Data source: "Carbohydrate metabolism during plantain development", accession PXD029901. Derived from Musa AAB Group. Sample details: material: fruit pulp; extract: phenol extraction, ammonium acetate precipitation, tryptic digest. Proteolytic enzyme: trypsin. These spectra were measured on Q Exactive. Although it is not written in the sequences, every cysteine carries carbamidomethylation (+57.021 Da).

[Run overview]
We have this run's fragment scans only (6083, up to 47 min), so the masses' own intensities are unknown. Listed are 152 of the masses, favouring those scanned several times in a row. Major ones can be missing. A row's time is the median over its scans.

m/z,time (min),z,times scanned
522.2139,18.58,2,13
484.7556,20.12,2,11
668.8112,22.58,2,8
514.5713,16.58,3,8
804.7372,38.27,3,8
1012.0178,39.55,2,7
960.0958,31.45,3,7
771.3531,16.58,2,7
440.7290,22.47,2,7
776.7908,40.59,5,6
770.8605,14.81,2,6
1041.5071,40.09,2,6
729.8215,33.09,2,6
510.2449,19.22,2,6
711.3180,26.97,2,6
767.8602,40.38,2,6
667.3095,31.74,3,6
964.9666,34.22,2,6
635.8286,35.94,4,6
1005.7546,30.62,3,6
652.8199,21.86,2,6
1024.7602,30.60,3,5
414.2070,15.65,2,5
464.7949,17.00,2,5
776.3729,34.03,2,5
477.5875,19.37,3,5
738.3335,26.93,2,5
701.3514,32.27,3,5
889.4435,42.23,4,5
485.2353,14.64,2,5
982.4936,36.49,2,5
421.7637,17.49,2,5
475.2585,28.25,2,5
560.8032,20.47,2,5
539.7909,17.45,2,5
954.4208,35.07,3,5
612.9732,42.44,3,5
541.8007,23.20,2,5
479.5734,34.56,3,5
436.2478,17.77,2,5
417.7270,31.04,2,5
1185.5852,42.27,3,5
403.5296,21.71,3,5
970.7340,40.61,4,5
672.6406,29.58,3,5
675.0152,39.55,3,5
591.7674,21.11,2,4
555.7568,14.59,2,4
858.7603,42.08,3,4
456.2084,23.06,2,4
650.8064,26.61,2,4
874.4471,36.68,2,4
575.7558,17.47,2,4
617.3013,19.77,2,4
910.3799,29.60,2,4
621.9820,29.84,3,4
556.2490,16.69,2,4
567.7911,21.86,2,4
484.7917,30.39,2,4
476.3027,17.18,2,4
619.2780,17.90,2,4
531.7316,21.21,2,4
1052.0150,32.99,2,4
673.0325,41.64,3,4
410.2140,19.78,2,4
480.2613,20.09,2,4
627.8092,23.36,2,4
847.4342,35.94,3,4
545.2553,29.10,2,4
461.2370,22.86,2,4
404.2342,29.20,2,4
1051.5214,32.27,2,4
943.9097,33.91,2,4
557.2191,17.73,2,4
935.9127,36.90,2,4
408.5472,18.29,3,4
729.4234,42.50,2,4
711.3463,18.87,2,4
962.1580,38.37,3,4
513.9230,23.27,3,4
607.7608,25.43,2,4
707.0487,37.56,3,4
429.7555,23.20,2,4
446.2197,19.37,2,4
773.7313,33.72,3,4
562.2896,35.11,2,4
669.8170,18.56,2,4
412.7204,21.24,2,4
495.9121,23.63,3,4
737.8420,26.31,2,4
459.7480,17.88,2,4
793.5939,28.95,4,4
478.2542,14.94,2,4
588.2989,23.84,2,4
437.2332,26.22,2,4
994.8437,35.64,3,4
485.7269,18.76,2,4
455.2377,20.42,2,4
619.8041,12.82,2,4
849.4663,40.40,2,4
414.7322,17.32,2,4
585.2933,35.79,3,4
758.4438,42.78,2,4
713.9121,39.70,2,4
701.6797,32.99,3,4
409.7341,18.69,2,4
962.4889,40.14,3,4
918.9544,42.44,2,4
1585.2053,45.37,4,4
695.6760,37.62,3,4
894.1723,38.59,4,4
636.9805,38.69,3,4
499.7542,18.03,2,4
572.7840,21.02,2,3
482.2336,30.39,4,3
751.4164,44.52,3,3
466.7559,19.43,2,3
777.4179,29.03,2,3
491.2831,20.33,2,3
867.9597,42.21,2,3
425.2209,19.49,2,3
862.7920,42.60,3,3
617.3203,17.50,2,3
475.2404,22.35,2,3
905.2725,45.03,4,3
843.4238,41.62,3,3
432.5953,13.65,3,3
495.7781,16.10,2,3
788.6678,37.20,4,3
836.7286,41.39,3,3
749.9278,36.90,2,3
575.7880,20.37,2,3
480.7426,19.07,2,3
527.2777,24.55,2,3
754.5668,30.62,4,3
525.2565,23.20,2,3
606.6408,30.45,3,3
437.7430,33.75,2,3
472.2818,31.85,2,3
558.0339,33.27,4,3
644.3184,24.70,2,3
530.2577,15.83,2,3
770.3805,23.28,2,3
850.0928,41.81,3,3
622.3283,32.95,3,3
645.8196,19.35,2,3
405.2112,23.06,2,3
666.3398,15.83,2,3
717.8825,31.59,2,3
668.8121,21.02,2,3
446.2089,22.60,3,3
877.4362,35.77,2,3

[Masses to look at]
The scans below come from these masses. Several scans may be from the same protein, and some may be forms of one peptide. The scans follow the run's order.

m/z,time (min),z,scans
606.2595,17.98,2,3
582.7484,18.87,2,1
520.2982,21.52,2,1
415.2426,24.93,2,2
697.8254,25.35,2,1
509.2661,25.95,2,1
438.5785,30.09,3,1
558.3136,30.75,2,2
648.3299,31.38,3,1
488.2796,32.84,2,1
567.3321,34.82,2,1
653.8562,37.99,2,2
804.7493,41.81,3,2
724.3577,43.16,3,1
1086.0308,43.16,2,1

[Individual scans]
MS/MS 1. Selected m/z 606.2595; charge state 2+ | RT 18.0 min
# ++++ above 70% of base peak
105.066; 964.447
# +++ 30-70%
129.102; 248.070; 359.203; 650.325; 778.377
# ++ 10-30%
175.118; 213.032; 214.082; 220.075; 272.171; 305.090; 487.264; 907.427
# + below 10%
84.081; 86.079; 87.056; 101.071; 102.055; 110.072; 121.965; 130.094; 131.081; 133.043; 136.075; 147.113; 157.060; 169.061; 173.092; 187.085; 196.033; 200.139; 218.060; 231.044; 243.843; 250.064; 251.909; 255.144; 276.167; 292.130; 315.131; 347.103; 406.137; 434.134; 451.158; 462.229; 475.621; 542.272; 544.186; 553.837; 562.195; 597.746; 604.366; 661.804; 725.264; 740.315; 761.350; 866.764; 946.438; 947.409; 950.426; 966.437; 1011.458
Candidate peptides:
1) SCGEQYQSPR (confidence 99%)
Protein: (wild Malaysian banana) hypothetical protein (GSMUA_04210.1, A0A804LA38, Musa acuminata)
Peak assignments:
| m/z | ion |
|---|---|
| 101.071 | imm Q |
| 102.055 | imm E |
| 133.043 | imm C(cam) |
| 136.075 | imm Y |
| 175.118 | y1 |
| 218.060 | internal CG |
| 220.075 | a2 |
| 248.070 | b2 |
| 255.144 | y2-NH3 |
| 272.171 | y2 |
| 292.130 | internal QY |
| 305.090 | b3 |
| 315.131 | internal GEQ |
| 347.103 | internal CGE |
| 359.203 | y3 |
| 406.137 | a4 |
| 434.134 | b4 |
| 487.264 | y4 |
| 544.186 | b5-H2O |
| 562.195 | b5 |
| 597.746 | precursor-NH3^2 |
| 650.325 | y5 |
| 761.350 | y6-NH3 |
| 778.377 | y6 |
| 907.427 | y7 |
| 946.438 | y8-H2O |
| 964.447 | y8 |

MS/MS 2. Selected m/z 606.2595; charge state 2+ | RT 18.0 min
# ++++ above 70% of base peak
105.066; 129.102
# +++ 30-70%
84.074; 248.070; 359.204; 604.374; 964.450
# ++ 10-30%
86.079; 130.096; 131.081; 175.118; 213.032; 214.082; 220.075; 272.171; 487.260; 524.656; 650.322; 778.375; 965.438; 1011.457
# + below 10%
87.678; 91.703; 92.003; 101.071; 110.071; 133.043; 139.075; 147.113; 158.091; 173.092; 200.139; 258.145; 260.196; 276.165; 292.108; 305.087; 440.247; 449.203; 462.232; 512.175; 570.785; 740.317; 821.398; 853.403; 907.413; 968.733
Same precursor as scan 1 and at about the same time. Recurring here: that scan's y1, y2, y3, y4, y5, y6, y7 and y8.
Candidate peptides:
1) SCGEQYQSPR (confidence 99%)
Protein: (wild Malaysian banana) hypothetical protein (GSMUA_04210.1, A0A804LA38, Musa acuminata)
Peak assignments:
| m/z | ion |
|---|---|
| 101.071 | imm Q |
| 133.043 | imm C(cam) |
| 158.091 | y1-NH3 |
| 175.118 | y1 |
| 220.075 | a2 |
| 248.070 | b2 |
| 272.171 | y2 |
| 305.087 | b3 |
| 359.204 | y3 |
| 487.260 | y4 |
| 650.322 | y5 |
| 778.375 | y6 |
| 907.413 | y7 |
| 964.450 | y8 |

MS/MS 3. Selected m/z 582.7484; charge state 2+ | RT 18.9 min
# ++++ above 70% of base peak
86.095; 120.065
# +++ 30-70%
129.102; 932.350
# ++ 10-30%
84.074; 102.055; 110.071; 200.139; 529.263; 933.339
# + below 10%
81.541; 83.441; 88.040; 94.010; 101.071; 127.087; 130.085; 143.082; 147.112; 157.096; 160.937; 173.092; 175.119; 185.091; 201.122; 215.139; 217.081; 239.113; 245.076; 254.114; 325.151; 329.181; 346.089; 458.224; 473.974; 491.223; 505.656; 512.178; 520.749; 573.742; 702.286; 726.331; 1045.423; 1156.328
Candidate peptides:
1) AKEEEDDDLT (confidence 99%)
Protein: (wild Malaysian banana) hypothetical protein (GSMUA_308940.1, A0A804KSL7, Musa acuminata)
Peak assignments:
| m/z | ion |
|---|---|
| 86.095 | imm L/I |
| 88.040 | imm D |
| 102.055 | y1-H2O |
| 120.065 | y1 |
| 200.139 | b2 |
| 215.139 | y2-H2O |
| 217.081 | internal ED-CO |
| 245.076 | internal ED |
| 329.181 | b3 |
| 346.089 | internal DDD |
| 458.224 | b4 |
| 573.742 | precursor-H2O^2 |
| 702.286 | b6 |
| 932.350 | b8 |
| 1045.423 | b9 |

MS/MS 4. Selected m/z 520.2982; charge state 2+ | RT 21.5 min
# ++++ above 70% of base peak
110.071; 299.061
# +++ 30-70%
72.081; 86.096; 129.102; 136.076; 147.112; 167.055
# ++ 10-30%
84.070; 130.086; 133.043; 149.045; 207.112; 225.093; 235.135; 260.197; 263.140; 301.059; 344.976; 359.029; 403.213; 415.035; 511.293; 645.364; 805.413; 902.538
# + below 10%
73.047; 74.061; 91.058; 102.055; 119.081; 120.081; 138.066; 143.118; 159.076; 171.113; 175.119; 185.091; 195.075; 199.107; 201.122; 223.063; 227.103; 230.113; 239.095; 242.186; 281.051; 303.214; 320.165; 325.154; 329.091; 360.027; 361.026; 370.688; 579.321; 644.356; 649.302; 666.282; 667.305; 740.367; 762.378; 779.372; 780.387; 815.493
Candidate peptides:
1) HSINNTLLK (confidence 99%)
Protein: (wild Malaysian banana) hypothetical protein (GSMUA_308940.1, A0A804KSL7, Musa acuminata)
Peak assignments:
| m/z | ion |
|---|---|
| 74.061 | imm T |
| 86.096 | imm L/I |
| 110.071 | imm H |
| 129.102 | y1-H2O |
| 130.086 | y1-NH3 |
| 147.112 | y1 |
| 242.186 | y2-H2O |
| 260.197 | y2 |
| 325.154 | b6-H2O^2 |
| 511.293 | precursor-H2O^2 |
| 649.302 | b6-H2O |
| 667.305 | b6 |
| 762.378 | b7-H2O |
| 780.387 | b7 |
| 815.493 | y7 |
| 902.538 | y8 |

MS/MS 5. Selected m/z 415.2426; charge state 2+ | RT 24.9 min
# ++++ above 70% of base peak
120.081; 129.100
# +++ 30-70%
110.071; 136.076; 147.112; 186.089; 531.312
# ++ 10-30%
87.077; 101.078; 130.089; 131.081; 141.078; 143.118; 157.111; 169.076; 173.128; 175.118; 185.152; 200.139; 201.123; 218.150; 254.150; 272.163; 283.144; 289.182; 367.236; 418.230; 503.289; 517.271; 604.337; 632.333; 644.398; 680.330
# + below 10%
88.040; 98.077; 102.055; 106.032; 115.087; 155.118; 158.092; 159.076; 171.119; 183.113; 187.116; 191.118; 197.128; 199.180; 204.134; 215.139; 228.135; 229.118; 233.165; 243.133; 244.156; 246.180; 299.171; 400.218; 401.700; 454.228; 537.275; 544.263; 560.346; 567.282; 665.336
Candidate peptides:
1) ANILEAAK (confidence 99%)
Protein: Aminotransferase class I/classII large domain-containing protein (A0A804HUQ7, Musa acuminata)
Peak assignments:
| m/z | ion |
|---|---|
| 102.055 | imm E |
| 147.112 | y1 |
| 158.092 | a2 |
| 186.089 | b2 |
| 200.139 | y2-H2O |
| 201.123 | y2-NH3 |
| 218.150 | y2 |
| 272.163 | y3-NH3 |
| 299.171 | b3 |
| 400.218 | y4-H2O |
| 418.230 | y4 |
| 531.312 | y5 |
| 644.398 | y6 |

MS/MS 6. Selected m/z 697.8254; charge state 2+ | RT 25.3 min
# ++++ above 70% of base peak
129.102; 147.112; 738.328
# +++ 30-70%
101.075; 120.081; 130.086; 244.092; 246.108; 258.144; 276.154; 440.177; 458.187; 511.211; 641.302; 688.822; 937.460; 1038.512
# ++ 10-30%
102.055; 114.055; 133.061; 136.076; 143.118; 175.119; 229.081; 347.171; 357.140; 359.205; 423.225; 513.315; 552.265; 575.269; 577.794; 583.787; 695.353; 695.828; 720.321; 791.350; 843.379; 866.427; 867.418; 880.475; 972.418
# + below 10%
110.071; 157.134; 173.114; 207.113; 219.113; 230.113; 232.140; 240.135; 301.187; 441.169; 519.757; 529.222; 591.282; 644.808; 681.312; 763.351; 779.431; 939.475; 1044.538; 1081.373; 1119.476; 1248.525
Candidate peptides:
1) [Acetyl]-ADQTAKGEEFEK (confidence 99%)
Protein: (wild Malaysian banana) hypothetical protein (GSMUA_308940.1, A0A804KSL7, Musa acuminata)
Peak assignments:
| m/z | ion |
|---|---|
| 102.055 | imm E |
| 114.055 | b1 |
| 120.081 | imm F |
| 129.102 | y1-H2O |
| 130.086 | y1-NH3 |
| 147.112 | y1 |
| 229.081 | b2 |
| 230.113 | internal QT |
| 244.092 | internal DQ |
| 258.144 | y2-H2O |
| 276.154 | y2 |
| 301.187 | internal TAK |
| 357.140 | b3 |
| 423.225 | y3 |
| 440.177 | b4-H2O |
| 458.187 | b4 |
| 511.211 | b5-H2O |
| 519.757 | y9^2 |
| 529.222 | b5 |
| 552.265 | y4 |
| 575.269 | y10-NH3^2 |
| 583.787 | y10^2 |
| 641.302 | y11^2 |
| 681.312 | y5 |
| 688.822 | precursor-H2O^2 |
| 720.321 | y6-H2O |
| 738.328 | y6 |
| 843.379 | b8 |
| 866.427 | y7 |
| 937.460 | y8 |
| 972.418 | b9 |
| 1038.512 | y9 |
| 1248.525 | b11 |

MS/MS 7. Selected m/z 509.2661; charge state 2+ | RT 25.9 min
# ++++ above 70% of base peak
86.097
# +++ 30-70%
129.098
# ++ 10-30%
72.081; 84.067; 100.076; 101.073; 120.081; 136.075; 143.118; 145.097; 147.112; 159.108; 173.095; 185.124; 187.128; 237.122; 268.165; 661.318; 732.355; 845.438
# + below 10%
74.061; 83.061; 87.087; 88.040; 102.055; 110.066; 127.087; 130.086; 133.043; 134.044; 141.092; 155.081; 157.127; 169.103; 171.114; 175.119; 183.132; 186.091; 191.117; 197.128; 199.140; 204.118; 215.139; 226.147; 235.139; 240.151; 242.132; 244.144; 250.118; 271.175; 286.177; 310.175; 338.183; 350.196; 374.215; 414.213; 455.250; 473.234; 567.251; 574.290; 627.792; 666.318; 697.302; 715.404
Candidate peptides:
1) ATIASTYYK (confidence 99%)
Protein: Aminotransferase class I/classII large domain-containing protein (A0A804HUQ7, Musa acuminata)
Peak assignments:
| m/z | ion |
|---|---|
| 74.061 | imm T |
| 86.097 | imm L/I |
| 130.086 | y1-NH3 |
| 136.075 | imm Y |
| 145.097 | a2 |
| 147.112 | y1 |
| 155.081 | b2-H2O |
| 173.095 | b2 |
| 197.128 | internal TI-H2O |
| 215.139 | internal TI |
| 268.165 | b3-H2O |
| 286.177 | b3 |
| 310.175 | y2 |
| 473.234 | y3 |
| 574.290 | y4 |
| 661.318 | y5 |
| 732.355 | y6 |
| 845.438 | y7 |

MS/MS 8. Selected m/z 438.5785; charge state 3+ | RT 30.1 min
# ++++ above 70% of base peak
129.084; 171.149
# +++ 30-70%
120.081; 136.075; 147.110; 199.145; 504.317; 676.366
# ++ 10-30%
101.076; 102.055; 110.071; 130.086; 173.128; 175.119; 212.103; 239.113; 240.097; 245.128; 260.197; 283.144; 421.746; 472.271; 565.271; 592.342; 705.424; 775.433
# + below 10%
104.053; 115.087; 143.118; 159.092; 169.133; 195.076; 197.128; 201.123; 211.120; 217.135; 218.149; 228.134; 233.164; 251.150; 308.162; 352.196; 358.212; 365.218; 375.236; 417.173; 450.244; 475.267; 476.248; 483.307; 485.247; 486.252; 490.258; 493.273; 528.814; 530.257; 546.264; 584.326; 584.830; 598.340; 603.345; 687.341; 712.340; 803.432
Candidate peptides:
1) EQLTHLVQFAK (confidence 99%)
Protein: Aminotransferase class I/classII large domain-containing protein (A0A804HUQ7, Musa acuminata)
Peak assignments:
| m/z | ion |
|---|---|
| 102.055 | a1 |
| 110.071 | imm H |
| 120.081 | imm F |
| 130.086 | y1-NH3 |
| 147.110 | y1 |
| 201.123 | y2-NH3 |
| 218.149 | y2 |
| 240.097 | b2-H2O |
| 352.196 | internal LTH |
| 365.218 | y3 |
| 421.746 | y7^2 |
| 472.271 | y8^2 |
| 475.267 | b8^2 |
| 476.248 | y4-NH3 |
| 493.273 | y4 |
| 528.814 | y9^2 |
| 584.326 | y10-NH3^2 |
| 584.830 | y10-NH3^2 M+1 |
| 592.342 | y5 |
| 705.424 | y6 |
| 803.432 | b7-H2O |

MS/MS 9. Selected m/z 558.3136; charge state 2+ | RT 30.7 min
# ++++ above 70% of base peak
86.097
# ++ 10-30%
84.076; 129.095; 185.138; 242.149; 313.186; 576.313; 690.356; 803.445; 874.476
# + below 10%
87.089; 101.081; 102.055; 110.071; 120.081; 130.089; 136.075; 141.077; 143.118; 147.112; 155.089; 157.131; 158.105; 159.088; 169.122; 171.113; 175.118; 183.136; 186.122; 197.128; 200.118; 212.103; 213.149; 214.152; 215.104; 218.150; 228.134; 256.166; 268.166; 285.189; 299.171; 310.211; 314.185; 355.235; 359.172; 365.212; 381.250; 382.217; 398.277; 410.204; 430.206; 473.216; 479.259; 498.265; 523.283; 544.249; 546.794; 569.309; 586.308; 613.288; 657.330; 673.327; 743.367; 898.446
Candidate peptides:
1) AGIALNPNFAK (confidence 99%)
Protein: Glyceraldehyde-3-phosphate dehydrogenase (GSMUA_07530.1, A0A804L8X5, Musa acuminata)
Peak assignments:
| m/z | ion |
|---|---|
| 86.097 | imm L/I |
| 120.081 | imm F |
| 143.118 | internal GI-CO |
| 147.112 | y1 |
| 171.113 | internal GI |
| 212.103 | internal NP |
| 214.152 | a3 |
| 218.150 | y2 |
| 228.134 | internal LN |
| 242.149 | b3 |
| 299.171 | internal ALN |
| 313.186 | b4 |
| 355.235 | internal GIAL |
| 359.172 | internal PNF |
| 430.206 | internal PNFA |
| 473.216 | internal NPNF |
| 479.259 | y4 |
| 523.283 | b6-NH3 |
| 576.313 | y5 |
| 673.327 | y6-NH3 |
| 690.356 | y6 |
| 803.445 | y7 |
| 874.476 | y8 |

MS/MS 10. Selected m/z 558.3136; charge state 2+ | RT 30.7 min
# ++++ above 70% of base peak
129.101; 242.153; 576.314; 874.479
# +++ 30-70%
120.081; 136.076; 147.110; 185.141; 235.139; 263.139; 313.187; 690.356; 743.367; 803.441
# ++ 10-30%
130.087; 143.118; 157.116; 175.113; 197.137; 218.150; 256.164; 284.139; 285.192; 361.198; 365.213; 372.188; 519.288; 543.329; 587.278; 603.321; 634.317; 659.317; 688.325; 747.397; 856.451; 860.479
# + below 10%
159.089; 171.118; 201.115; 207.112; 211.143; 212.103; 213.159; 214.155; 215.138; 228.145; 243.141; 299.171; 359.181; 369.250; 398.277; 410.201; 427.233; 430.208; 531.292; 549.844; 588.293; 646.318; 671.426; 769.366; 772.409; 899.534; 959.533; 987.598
Same precursor as scan 9 and at about the same time. Recurring here: that scan's b3, b4, y1, y2, y5, y6, y7 and y8.
Candidate peptides:
1) AGIALNPNFAK (confidence 99%)
Protein: Glyceraldehyde-3-phosphate dehydrogenase (GSMUA_07530.1, A0A804L8X5, Musa acuminata)
Peak assignments:
| m/z | ion |
|---|---|
| 120.081 | imm F |
| 129.101 | y1-H2O |
| 130.087 | y1-NH3 |
| 147.110 | y1 |
| 214.155 | a3 |
| 218.150 | y2 |
| 242.153 | b3 |
| 285.192 | a4 |
| 299.171 | internal ALN |
| 313.187 | b4 |
| 430.208 | internal PNFA |
| 576.314 | y5 |
| 690.356 | y6 |
| 803.441 | y7 |
| 874.479 | y8 |

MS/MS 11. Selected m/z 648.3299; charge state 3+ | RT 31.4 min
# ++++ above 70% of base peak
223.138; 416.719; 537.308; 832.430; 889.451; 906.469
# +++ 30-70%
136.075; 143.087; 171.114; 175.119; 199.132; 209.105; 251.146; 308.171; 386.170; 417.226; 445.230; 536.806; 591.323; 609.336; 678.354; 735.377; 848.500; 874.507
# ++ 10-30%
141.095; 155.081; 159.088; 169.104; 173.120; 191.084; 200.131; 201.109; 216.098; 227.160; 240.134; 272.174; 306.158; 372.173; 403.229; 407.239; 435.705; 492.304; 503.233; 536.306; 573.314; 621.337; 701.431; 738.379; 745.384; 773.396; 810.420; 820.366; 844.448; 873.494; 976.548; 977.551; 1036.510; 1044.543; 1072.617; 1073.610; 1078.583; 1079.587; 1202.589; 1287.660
Candidate peptides:
1) AHVVTTPGSGFGPGGEGFIR (confidence 99%)
Protein: Aminotransferase class I/classII large domain-containing protein (A0A804HUQ7, Musa acuminata)
Peak assignments:
| m/z | ion |
|---|---|
| 175.119 | y1 |
| 209.105 | b2 |
| 308.171 | b3 |
| 407.239 | b4 |
| 416.719 | y8^2 |
| 445.230 | y9^2 |
| 591.323 | b6-H2O |
| 609.336 | b6 |
| 621.337 | y5 |
| 678.354 | y6 |
| 735.377 | y7 |
| 832.430 | y8 |
| 889.451 | y9 |

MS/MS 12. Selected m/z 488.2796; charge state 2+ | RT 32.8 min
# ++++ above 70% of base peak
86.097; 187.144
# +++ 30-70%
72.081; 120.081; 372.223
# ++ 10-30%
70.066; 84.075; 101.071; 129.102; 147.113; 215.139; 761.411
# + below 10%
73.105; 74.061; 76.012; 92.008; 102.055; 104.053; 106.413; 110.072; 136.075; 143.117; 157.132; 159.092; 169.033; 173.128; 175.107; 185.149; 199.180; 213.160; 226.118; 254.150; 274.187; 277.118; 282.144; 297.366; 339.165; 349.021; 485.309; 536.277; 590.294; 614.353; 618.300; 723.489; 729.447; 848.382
Candidate peptides:
1) TIFEIPGAK (confidence 99%)
Protein: Aminotransferase class I/classII large domain-containing protein (A0A804HUQ7, Musa acuminata)
Peak assignments:
| m/z | ion |
|---|---|
| 70.066 | imm P |
| 74.061 | a1 |
| 86.097 | imm L/I |
| 102.055 | imm E |
| 120.081 | imm F |
| 129.102 | y1-H2O |
| 147.113 | y1 |
| 187.144 | a2 |
| 215.139 | b2 |
| 226.118 | internal PGA |
| 277.118 | internal FE |
| 372.223 | y4 |
| 485.309 | y5 |
| 614.353 | y6 |
| 761.411 | y7 |

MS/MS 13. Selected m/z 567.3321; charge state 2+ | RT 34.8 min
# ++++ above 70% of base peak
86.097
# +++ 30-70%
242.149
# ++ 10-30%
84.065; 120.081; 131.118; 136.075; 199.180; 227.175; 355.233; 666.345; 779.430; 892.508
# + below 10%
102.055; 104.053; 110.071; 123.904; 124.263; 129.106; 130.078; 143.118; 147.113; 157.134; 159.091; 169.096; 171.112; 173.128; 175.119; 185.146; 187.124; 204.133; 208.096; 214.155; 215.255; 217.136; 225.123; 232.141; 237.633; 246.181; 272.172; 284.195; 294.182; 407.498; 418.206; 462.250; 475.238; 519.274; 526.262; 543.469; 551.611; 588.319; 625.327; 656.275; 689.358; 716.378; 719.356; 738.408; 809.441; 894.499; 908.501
Candidate peptides:
1) LQLLFGSEVK (confidence 99%)
Protein: Aminotransferase class I/classII large domain-containing protein (A0A804HUQ7, Musa acuminata)
Peak assignments:
| m/z | ion |
|---|---|
| 86.097 | imm L/I |
| 102.055 | imm E |
| 120.081 | imm F |
| 147.113 | y1 |
| 199.180 | internal LL-CO |
| 214.155 | a2 |
| 225.123 | b2-NH3 |
| 227.175 | internal LL |
| 242.149 | b2 |
| 246.181 | y2 |
| 355.233 | b3 |
| 462.250 | y4 |
| 519.274 | y5 |
| 666.345 | y6 |
| 779.430 | y7 |
| 892.508 | y8 |

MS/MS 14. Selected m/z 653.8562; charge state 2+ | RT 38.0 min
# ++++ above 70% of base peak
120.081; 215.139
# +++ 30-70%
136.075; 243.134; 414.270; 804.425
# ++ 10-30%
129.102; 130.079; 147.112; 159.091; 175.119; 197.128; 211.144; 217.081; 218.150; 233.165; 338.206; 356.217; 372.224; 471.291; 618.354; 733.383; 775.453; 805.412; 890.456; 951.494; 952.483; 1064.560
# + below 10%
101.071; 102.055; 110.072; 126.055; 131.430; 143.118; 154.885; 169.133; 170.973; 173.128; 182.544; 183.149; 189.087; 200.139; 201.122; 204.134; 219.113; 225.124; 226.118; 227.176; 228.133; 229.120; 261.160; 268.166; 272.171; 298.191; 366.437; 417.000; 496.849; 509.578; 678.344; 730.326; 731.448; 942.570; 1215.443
Candidate peptides:
1) ELLFADGFPVAK (confidence 99%)
Protein: Aminotransferase class I/classII large domain-containing protein (A0A804HUQ7, Musa acuminata)
Peak assignments:
| m/z | ion |
|---|---|
| 102.055 | a1 |
| 120.081 | imm F |
| 129.102 | y1-H2O |
| 147.112 | y1 |
| 169.133 | internal PV-CO |
| 197.128 | internal PV |
| 200.139 | y2-H2O |
| 201.122 | y2-NH3 |
| 215.139 | a2 |
| 218.150 | y2 |
| 219.113 | internal FA |
| 225.124 | b2-H2O |
| 227.176 | internal LL |
| 233.165 | internal LF-CO |
| 243.134 | b2 |
| 261.160 | internal LF |
| 268.166 | internal PVA |
| 338.206 | b3-H2O |
| 356.217 | b3 |
| 414.270 | y4 |
| 618.354 | y6 |
| 733.383 | y7 |
| 804.425 | y8 |
| 951.494 | y9 |
| 1064.560 | y10 |

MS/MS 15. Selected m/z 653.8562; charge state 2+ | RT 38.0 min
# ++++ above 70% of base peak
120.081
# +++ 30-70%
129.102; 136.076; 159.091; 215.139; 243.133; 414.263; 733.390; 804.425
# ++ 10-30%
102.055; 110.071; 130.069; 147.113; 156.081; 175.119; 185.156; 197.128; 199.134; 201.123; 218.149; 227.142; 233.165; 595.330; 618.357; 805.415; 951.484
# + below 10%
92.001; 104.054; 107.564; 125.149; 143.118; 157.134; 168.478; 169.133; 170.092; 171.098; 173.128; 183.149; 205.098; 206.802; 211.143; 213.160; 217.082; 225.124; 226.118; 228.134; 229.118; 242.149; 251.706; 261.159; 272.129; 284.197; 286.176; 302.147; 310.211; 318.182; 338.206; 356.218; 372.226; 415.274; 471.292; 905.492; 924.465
Same precursor as scan 14 and at about the same time. Recurring here: scan 14's b3, y1, y2, y4, y6, y7, y8 and y9.
Candidate peptides:
1) ELLFADGFPVAK (confidence 99%)
Protein: Aminotransferase class I/classII large domain-containing protein (A0A804HUQ7, Musa acuminata)
Peak assignments:
| m/z | ion |
|---|---|
| 102.055 | a1 |
| 120.081 | imm F |
| 129.102 | y1-H2O |
| 147.113 | y1 |
| 169.133 | internal PV-CO |
| 197.128 | internal PV |
| 201.123 | y2-NH3 |
| 205.098 | internal GF |
| 215.139 | a2 |
| 218.149 | y2 |
| 225.124 | b2-H2O |
| 233.165 | internal LF-CO |
| 243.133 | b2 |
| 261.159 | internal LF |
| 302.147 | internal GFP |
| 338.206 | b3-H2O |
| 356.218 | b3 |
| 414.263 | y4 |
| 618.357 | y6 |
| 733.390 | y7 |
| 804.425 | y8 |
| 951.484 | y9 |

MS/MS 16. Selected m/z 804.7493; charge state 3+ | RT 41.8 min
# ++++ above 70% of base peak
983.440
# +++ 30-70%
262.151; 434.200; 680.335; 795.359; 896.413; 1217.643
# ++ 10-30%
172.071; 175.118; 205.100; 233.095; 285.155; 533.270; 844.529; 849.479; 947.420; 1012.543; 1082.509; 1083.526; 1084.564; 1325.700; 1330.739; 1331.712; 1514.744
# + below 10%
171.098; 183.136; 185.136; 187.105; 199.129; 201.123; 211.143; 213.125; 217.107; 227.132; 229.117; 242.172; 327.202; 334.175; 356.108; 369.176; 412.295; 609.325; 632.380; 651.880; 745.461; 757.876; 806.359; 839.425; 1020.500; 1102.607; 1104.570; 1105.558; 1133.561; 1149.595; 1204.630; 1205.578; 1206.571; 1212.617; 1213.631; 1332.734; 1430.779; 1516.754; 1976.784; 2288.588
Candidate peptides:
1) LKGILGYVEEDLVSTDFVGDSR (confidence 99%)
Protein: Glyceraldehyde-3-phosphate dehydrogenase (GSMUA_07530.1, A0A804L8X5, Musa acuminata)
Peak assignments:
| m/z | ion |
|---|---|
| 175.118 | y1 |
| 201.123 | internal VE-CO |
| 229.117 | internal VE |
| 262.151 | y2 |
| 334.175 | internal LGY |
| 412.295 | b4 |
| 434.200 | y4 |
| 533.270 | y5 |
| 609.325 | b11^2 |
| 680.335 | y6 |
| 745.461 | b7 |
| 795.359 | y7 |
| 844.529 | b8 |
| 896.413 | y8 |
| 983.440 | y9 |
| 1082.509 | y10 |
| 1102.607 | b10 |
| 1217.643 | b11 |
| 1330.739 | b12 |

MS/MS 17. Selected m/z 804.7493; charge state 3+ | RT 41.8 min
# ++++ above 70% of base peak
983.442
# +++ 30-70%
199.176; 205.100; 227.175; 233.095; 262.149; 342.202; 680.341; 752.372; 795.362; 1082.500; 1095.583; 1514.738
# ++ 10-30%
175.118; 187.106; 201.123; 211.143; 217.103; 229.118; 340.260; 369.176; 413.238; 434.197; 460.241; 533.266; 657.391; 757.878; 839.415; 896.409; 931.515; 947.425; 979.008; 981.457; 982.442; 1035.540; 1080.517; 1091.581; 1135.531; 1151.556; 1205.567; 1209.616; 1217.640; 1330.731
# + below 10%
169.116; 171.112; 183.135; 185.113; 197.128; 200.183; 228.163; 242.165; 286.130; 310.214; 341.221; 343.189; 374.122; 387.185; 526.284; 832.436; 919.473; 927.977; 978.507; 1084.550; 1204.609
Same precursor as scan 16 and at about the same time. Shared peaks include scan 16's y2, y4, y5, y6, y7, y8, y9 and y10.
Candidate peptides:
1) LKGILGYVEEDLVSTDFVGDSR (confidence 90%)
Protein: Glyceraldehyde-3-phosphate dehydrogenase (GSMUA_07530.1, A0A804L8X5, Musa acuminata)
Peak assignments:
| m/z | ion |
|---|---|
| 175.118 | y1 |
| 262.149 | y2 |
| 374.122 | internal EED |
| 434.197 | y4 |
| 533.266 | y5 |
| 680.341 | y6 |
| 795.362 | y7 |
| 896.409 | y8 |
| 983.442 | y9 |
| 1082.500 | y10 |
| 1217.640 | b11 |
| 1330.731 | b12 |

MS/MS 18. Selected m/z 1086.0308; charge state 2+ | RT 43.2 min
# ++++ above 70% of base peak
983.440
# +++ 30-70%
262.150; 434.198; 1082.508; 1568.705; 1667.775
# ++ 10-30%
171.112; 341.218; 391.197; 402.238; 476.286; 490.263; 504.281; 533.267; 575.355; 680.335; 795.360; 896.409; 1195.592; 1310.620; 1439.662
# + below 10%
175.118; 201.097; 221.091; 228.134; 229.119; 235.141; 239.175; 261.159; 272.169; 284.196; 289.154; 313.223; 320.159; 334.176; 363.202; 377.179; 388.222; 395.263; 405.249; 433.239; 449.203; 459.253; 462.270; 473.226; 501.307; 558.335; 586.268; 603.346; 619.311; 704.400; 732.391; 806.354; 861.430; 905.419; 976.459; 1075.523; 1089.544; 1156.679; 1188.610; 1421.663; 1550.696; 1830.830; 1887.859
Relative to scan 16, this peptide measures about 241.18 Da lighter. Shared peaks include that scan's y2, y4, y5, y6, y7, y8, y9 and y10. Shifted by that mass: scan 16's b4 to 171.112 (b2 here), b7 to 504.281 (b5 here), b8 to 603.346 (b6 here), b10 to 861.430 (b8 here), b11 to 976.459 (b9 here).
Candidate peptides:
1) GILGYVEEDLVSTDFVGDSR (confidence 99%)
Protein: Glyceraldehyde-3-phosphate dehydrogenase (GSMUA_07530.1, A0A804L8X5, Musa acuminata)
Peak assignments:
| m/z | ion |
|---|---|
| 171.112 | b2 |
| 175.118 | y1 |
| 221.091 | internal GY |
| 229.119 | internal VE |
| 262.150 | y2 |
| 284.196 | b3 |
| 313.223 | a4 |
| 320.159 | internal GYV |
| 334.176 | internal LGY |
| 341.218 | b4 |
| 377.179 | y3 |
| 434.198 | y4 |
| 449.203 | internal GYVE |
| 476.286 | a5 |
| 504.281 | b5 |
| 533.267 | y5 |
| 575.355 | a6 |
| 603.346 | b6 |
| 680.335 | y6 |
| 704.400 | a7 |
| 732.391 | b7 |
| 795.360 | y7 |
| 861.430 | b8 |
| 896.409 | y8 |
| 976.459 | b9 |
| 983.440 | y9 |
| 1082.508 | y10 |
| 1089.544 | b10 |
| 1188.610 | b11 |
| 1195.592 | y11 |
| 1310.620 | y12 |
| 1421.663 | y13-H2O |
| 1439.662 | y13 |
| 1550.696 | y14-H2O |
| 1568.705 | y14 |
| 1667.775 | y15 |
| 1830.830 | y16 |
| 1887.859 | y17 |

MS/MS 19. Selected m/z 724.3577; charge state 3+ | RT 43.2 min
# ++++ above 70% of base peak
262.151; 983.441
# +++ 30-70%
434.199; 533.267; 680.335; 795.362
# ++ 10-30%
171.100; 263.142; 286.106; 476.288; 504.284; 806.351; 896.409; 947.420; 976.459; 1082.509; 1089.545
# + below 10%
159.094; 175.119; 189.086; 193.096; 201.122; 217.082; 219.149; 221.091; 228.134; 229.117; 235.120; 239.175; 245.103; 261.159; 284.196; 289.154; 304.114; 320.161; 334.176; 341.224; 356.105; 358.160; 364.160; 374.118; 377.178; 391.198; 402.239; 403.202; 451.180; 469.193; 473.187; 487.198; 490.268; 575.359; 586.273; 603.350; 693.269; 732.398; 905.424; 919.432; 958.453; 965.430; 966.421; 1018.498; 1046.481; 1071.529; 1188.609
Same neutral mass as scan 18, in a different charge state and at about the same time. The peaks in common include scan 18's y3, y4, y5, y6, y7, y8, y9 and y10.
Candidate peptides:
1) GILGYVEEDLVSTDFVGDSR (confidence 99%)
Protein: Glyceraldehyde-3-phosphate dehydrogenase (GSMUA_07530.1, A0A804L8X5, Musa acuminata)
Peak assignments:
| m/z | ion |
|---|---|
| 175.119 | y1 |
| 189.086 | internal ST |
| 193.096 | internal GY-CO |
| 201.122 | internal VE-CO |
| 217.082 | internal TD |
| 221.091 | internal GY |
| 229.117 | internal VE |
| 262.151 | y2 |
| 284.196 | b3 |
| 304.114 | internal STD |
| 320.161 | internal GYV |
| 334.176 | internal LGY |
| 358.160 | internal VEE |
| 374.118 | internal EED |
| 377.178 | y3 |
| 434.199 | y4 |
| 451.180 | internal STDF |
| 473.187 | internal VEED |
| 476.288 | a5 |
| 504.284 | b5 |
| 533.267 | y5 |
| 603.350 | b6 |
| 680.335 | y6 |
| 732.398 | b7 |
| 795.362 | y7 |
| 896.409 | y8 |
| 958.453 | b9-H2O |
| 965.430 | y9-H2O |
| 966.421 | y9-NH3 |
| 976.459 | b9 |
| 983.441 | y9 |
| 1071.529 | b10-H2O |
| 1082.509 | y10 |
| 1089.545 | b10 |
| 1188.609 | b11 |

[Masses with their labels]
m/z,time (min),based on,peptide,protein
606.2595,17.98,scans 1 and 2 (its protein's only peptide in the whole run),SCGEQYQSPR,(wild Malaysian banana) hypothetical protein (A0A804LA38) (rests on one peptide)
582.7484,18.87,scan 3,AKEEEDDDLT,(wild Malaysian banana) hypothetical protein (A0A804KSL7)
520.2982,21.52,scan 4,HSINNTLLK,(wild Malaysian banana) hypothetical protein (A0A804KSL7)
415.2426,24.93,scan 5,ANILEAAK,Aminotransferase class I/classII large domain-containing protein (A0A804HUQ7)
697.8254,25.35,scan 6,[Acetyl]-ADQTAKGEEFEK,(wild Malaysian banana) hypothetical protein (A0A804KSL7)
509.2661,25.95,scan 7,ATIASTYYK,Aminotransferase class I/classII large domain-containing protein (A0A804HUQ7)
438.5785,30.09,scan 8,EQLTHLVQFAK,Aminotransferase class I/classII large domain-containing protein (A0A804HUQ7)
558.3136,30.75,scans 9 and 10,AGIALNPNFAK,Glyceraldehyde-3-phosphate dehydrogenase (A0A804L8X5)
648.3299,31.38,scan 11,AHVVTTPGSGFGPGGEGFIR,Aminotransferase class I/classII large domain-containing protein (A0A804HUQ7)
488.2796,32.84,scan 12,TIFEIPGAK,Aminotransferase class I/classII large domain-containing protein (A0A804HUQ7)
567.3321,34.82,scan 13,LQLLFGSEVK,Aminotransferase class I/classII large domain-containing protein (A0A804HUQ7)
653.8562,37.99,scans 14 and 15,ELLFADGFPVAK,Aminotransferase class I/classII large domain-containing protein (A0A804HUQ7)
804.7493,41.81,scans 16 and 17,LKGILGYVEEDLVSTDFVGDSR,Glyceraldehyde-3-phosphate dehydrogenase (A0A804L8X5)
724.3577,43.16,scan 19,GILGYVEEDLVSTDFVGDSR,Glyceraldehyde-3-phosphate dehydrogenase (A0A804L8X5)
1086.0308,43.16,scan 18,GILGYVEEDLVSTDFVGDSR,Glyceraldehyde-3-phosphate dehydrogenase (A0A804L8X5)

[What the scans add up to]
- Scans 3, 4 and 6: 3 peptides of (wild Malaysian banana) hypothetical protein (GSMUA_308940.1, A0A804KSL7, Musa acuminata). These scans cover residues 2-13, 181-189 and 280-289 of its 289 residues.
- Scans 5, 7, 8, 11, 12, 13, 14 and 15: 7 peptides of Aminotransferase class I/classII large domain-containing protein (A0A804HUQ7, Musa acuminata). These scans cover residues 142-150, 172-181, 255-265, 288-296, 324-335, 422-441 and 449-456 of its 463 residues.
- Scans 9, 10, 16, 17, 18 and 19: 3 peptides of Glyceraldehyde-3-phosphate dehydrogenase (GSMUA_07530.1, A0A804L8X5, Musa acuminata). These scans cover residues 273-294 and 302-312 of its 338 residues.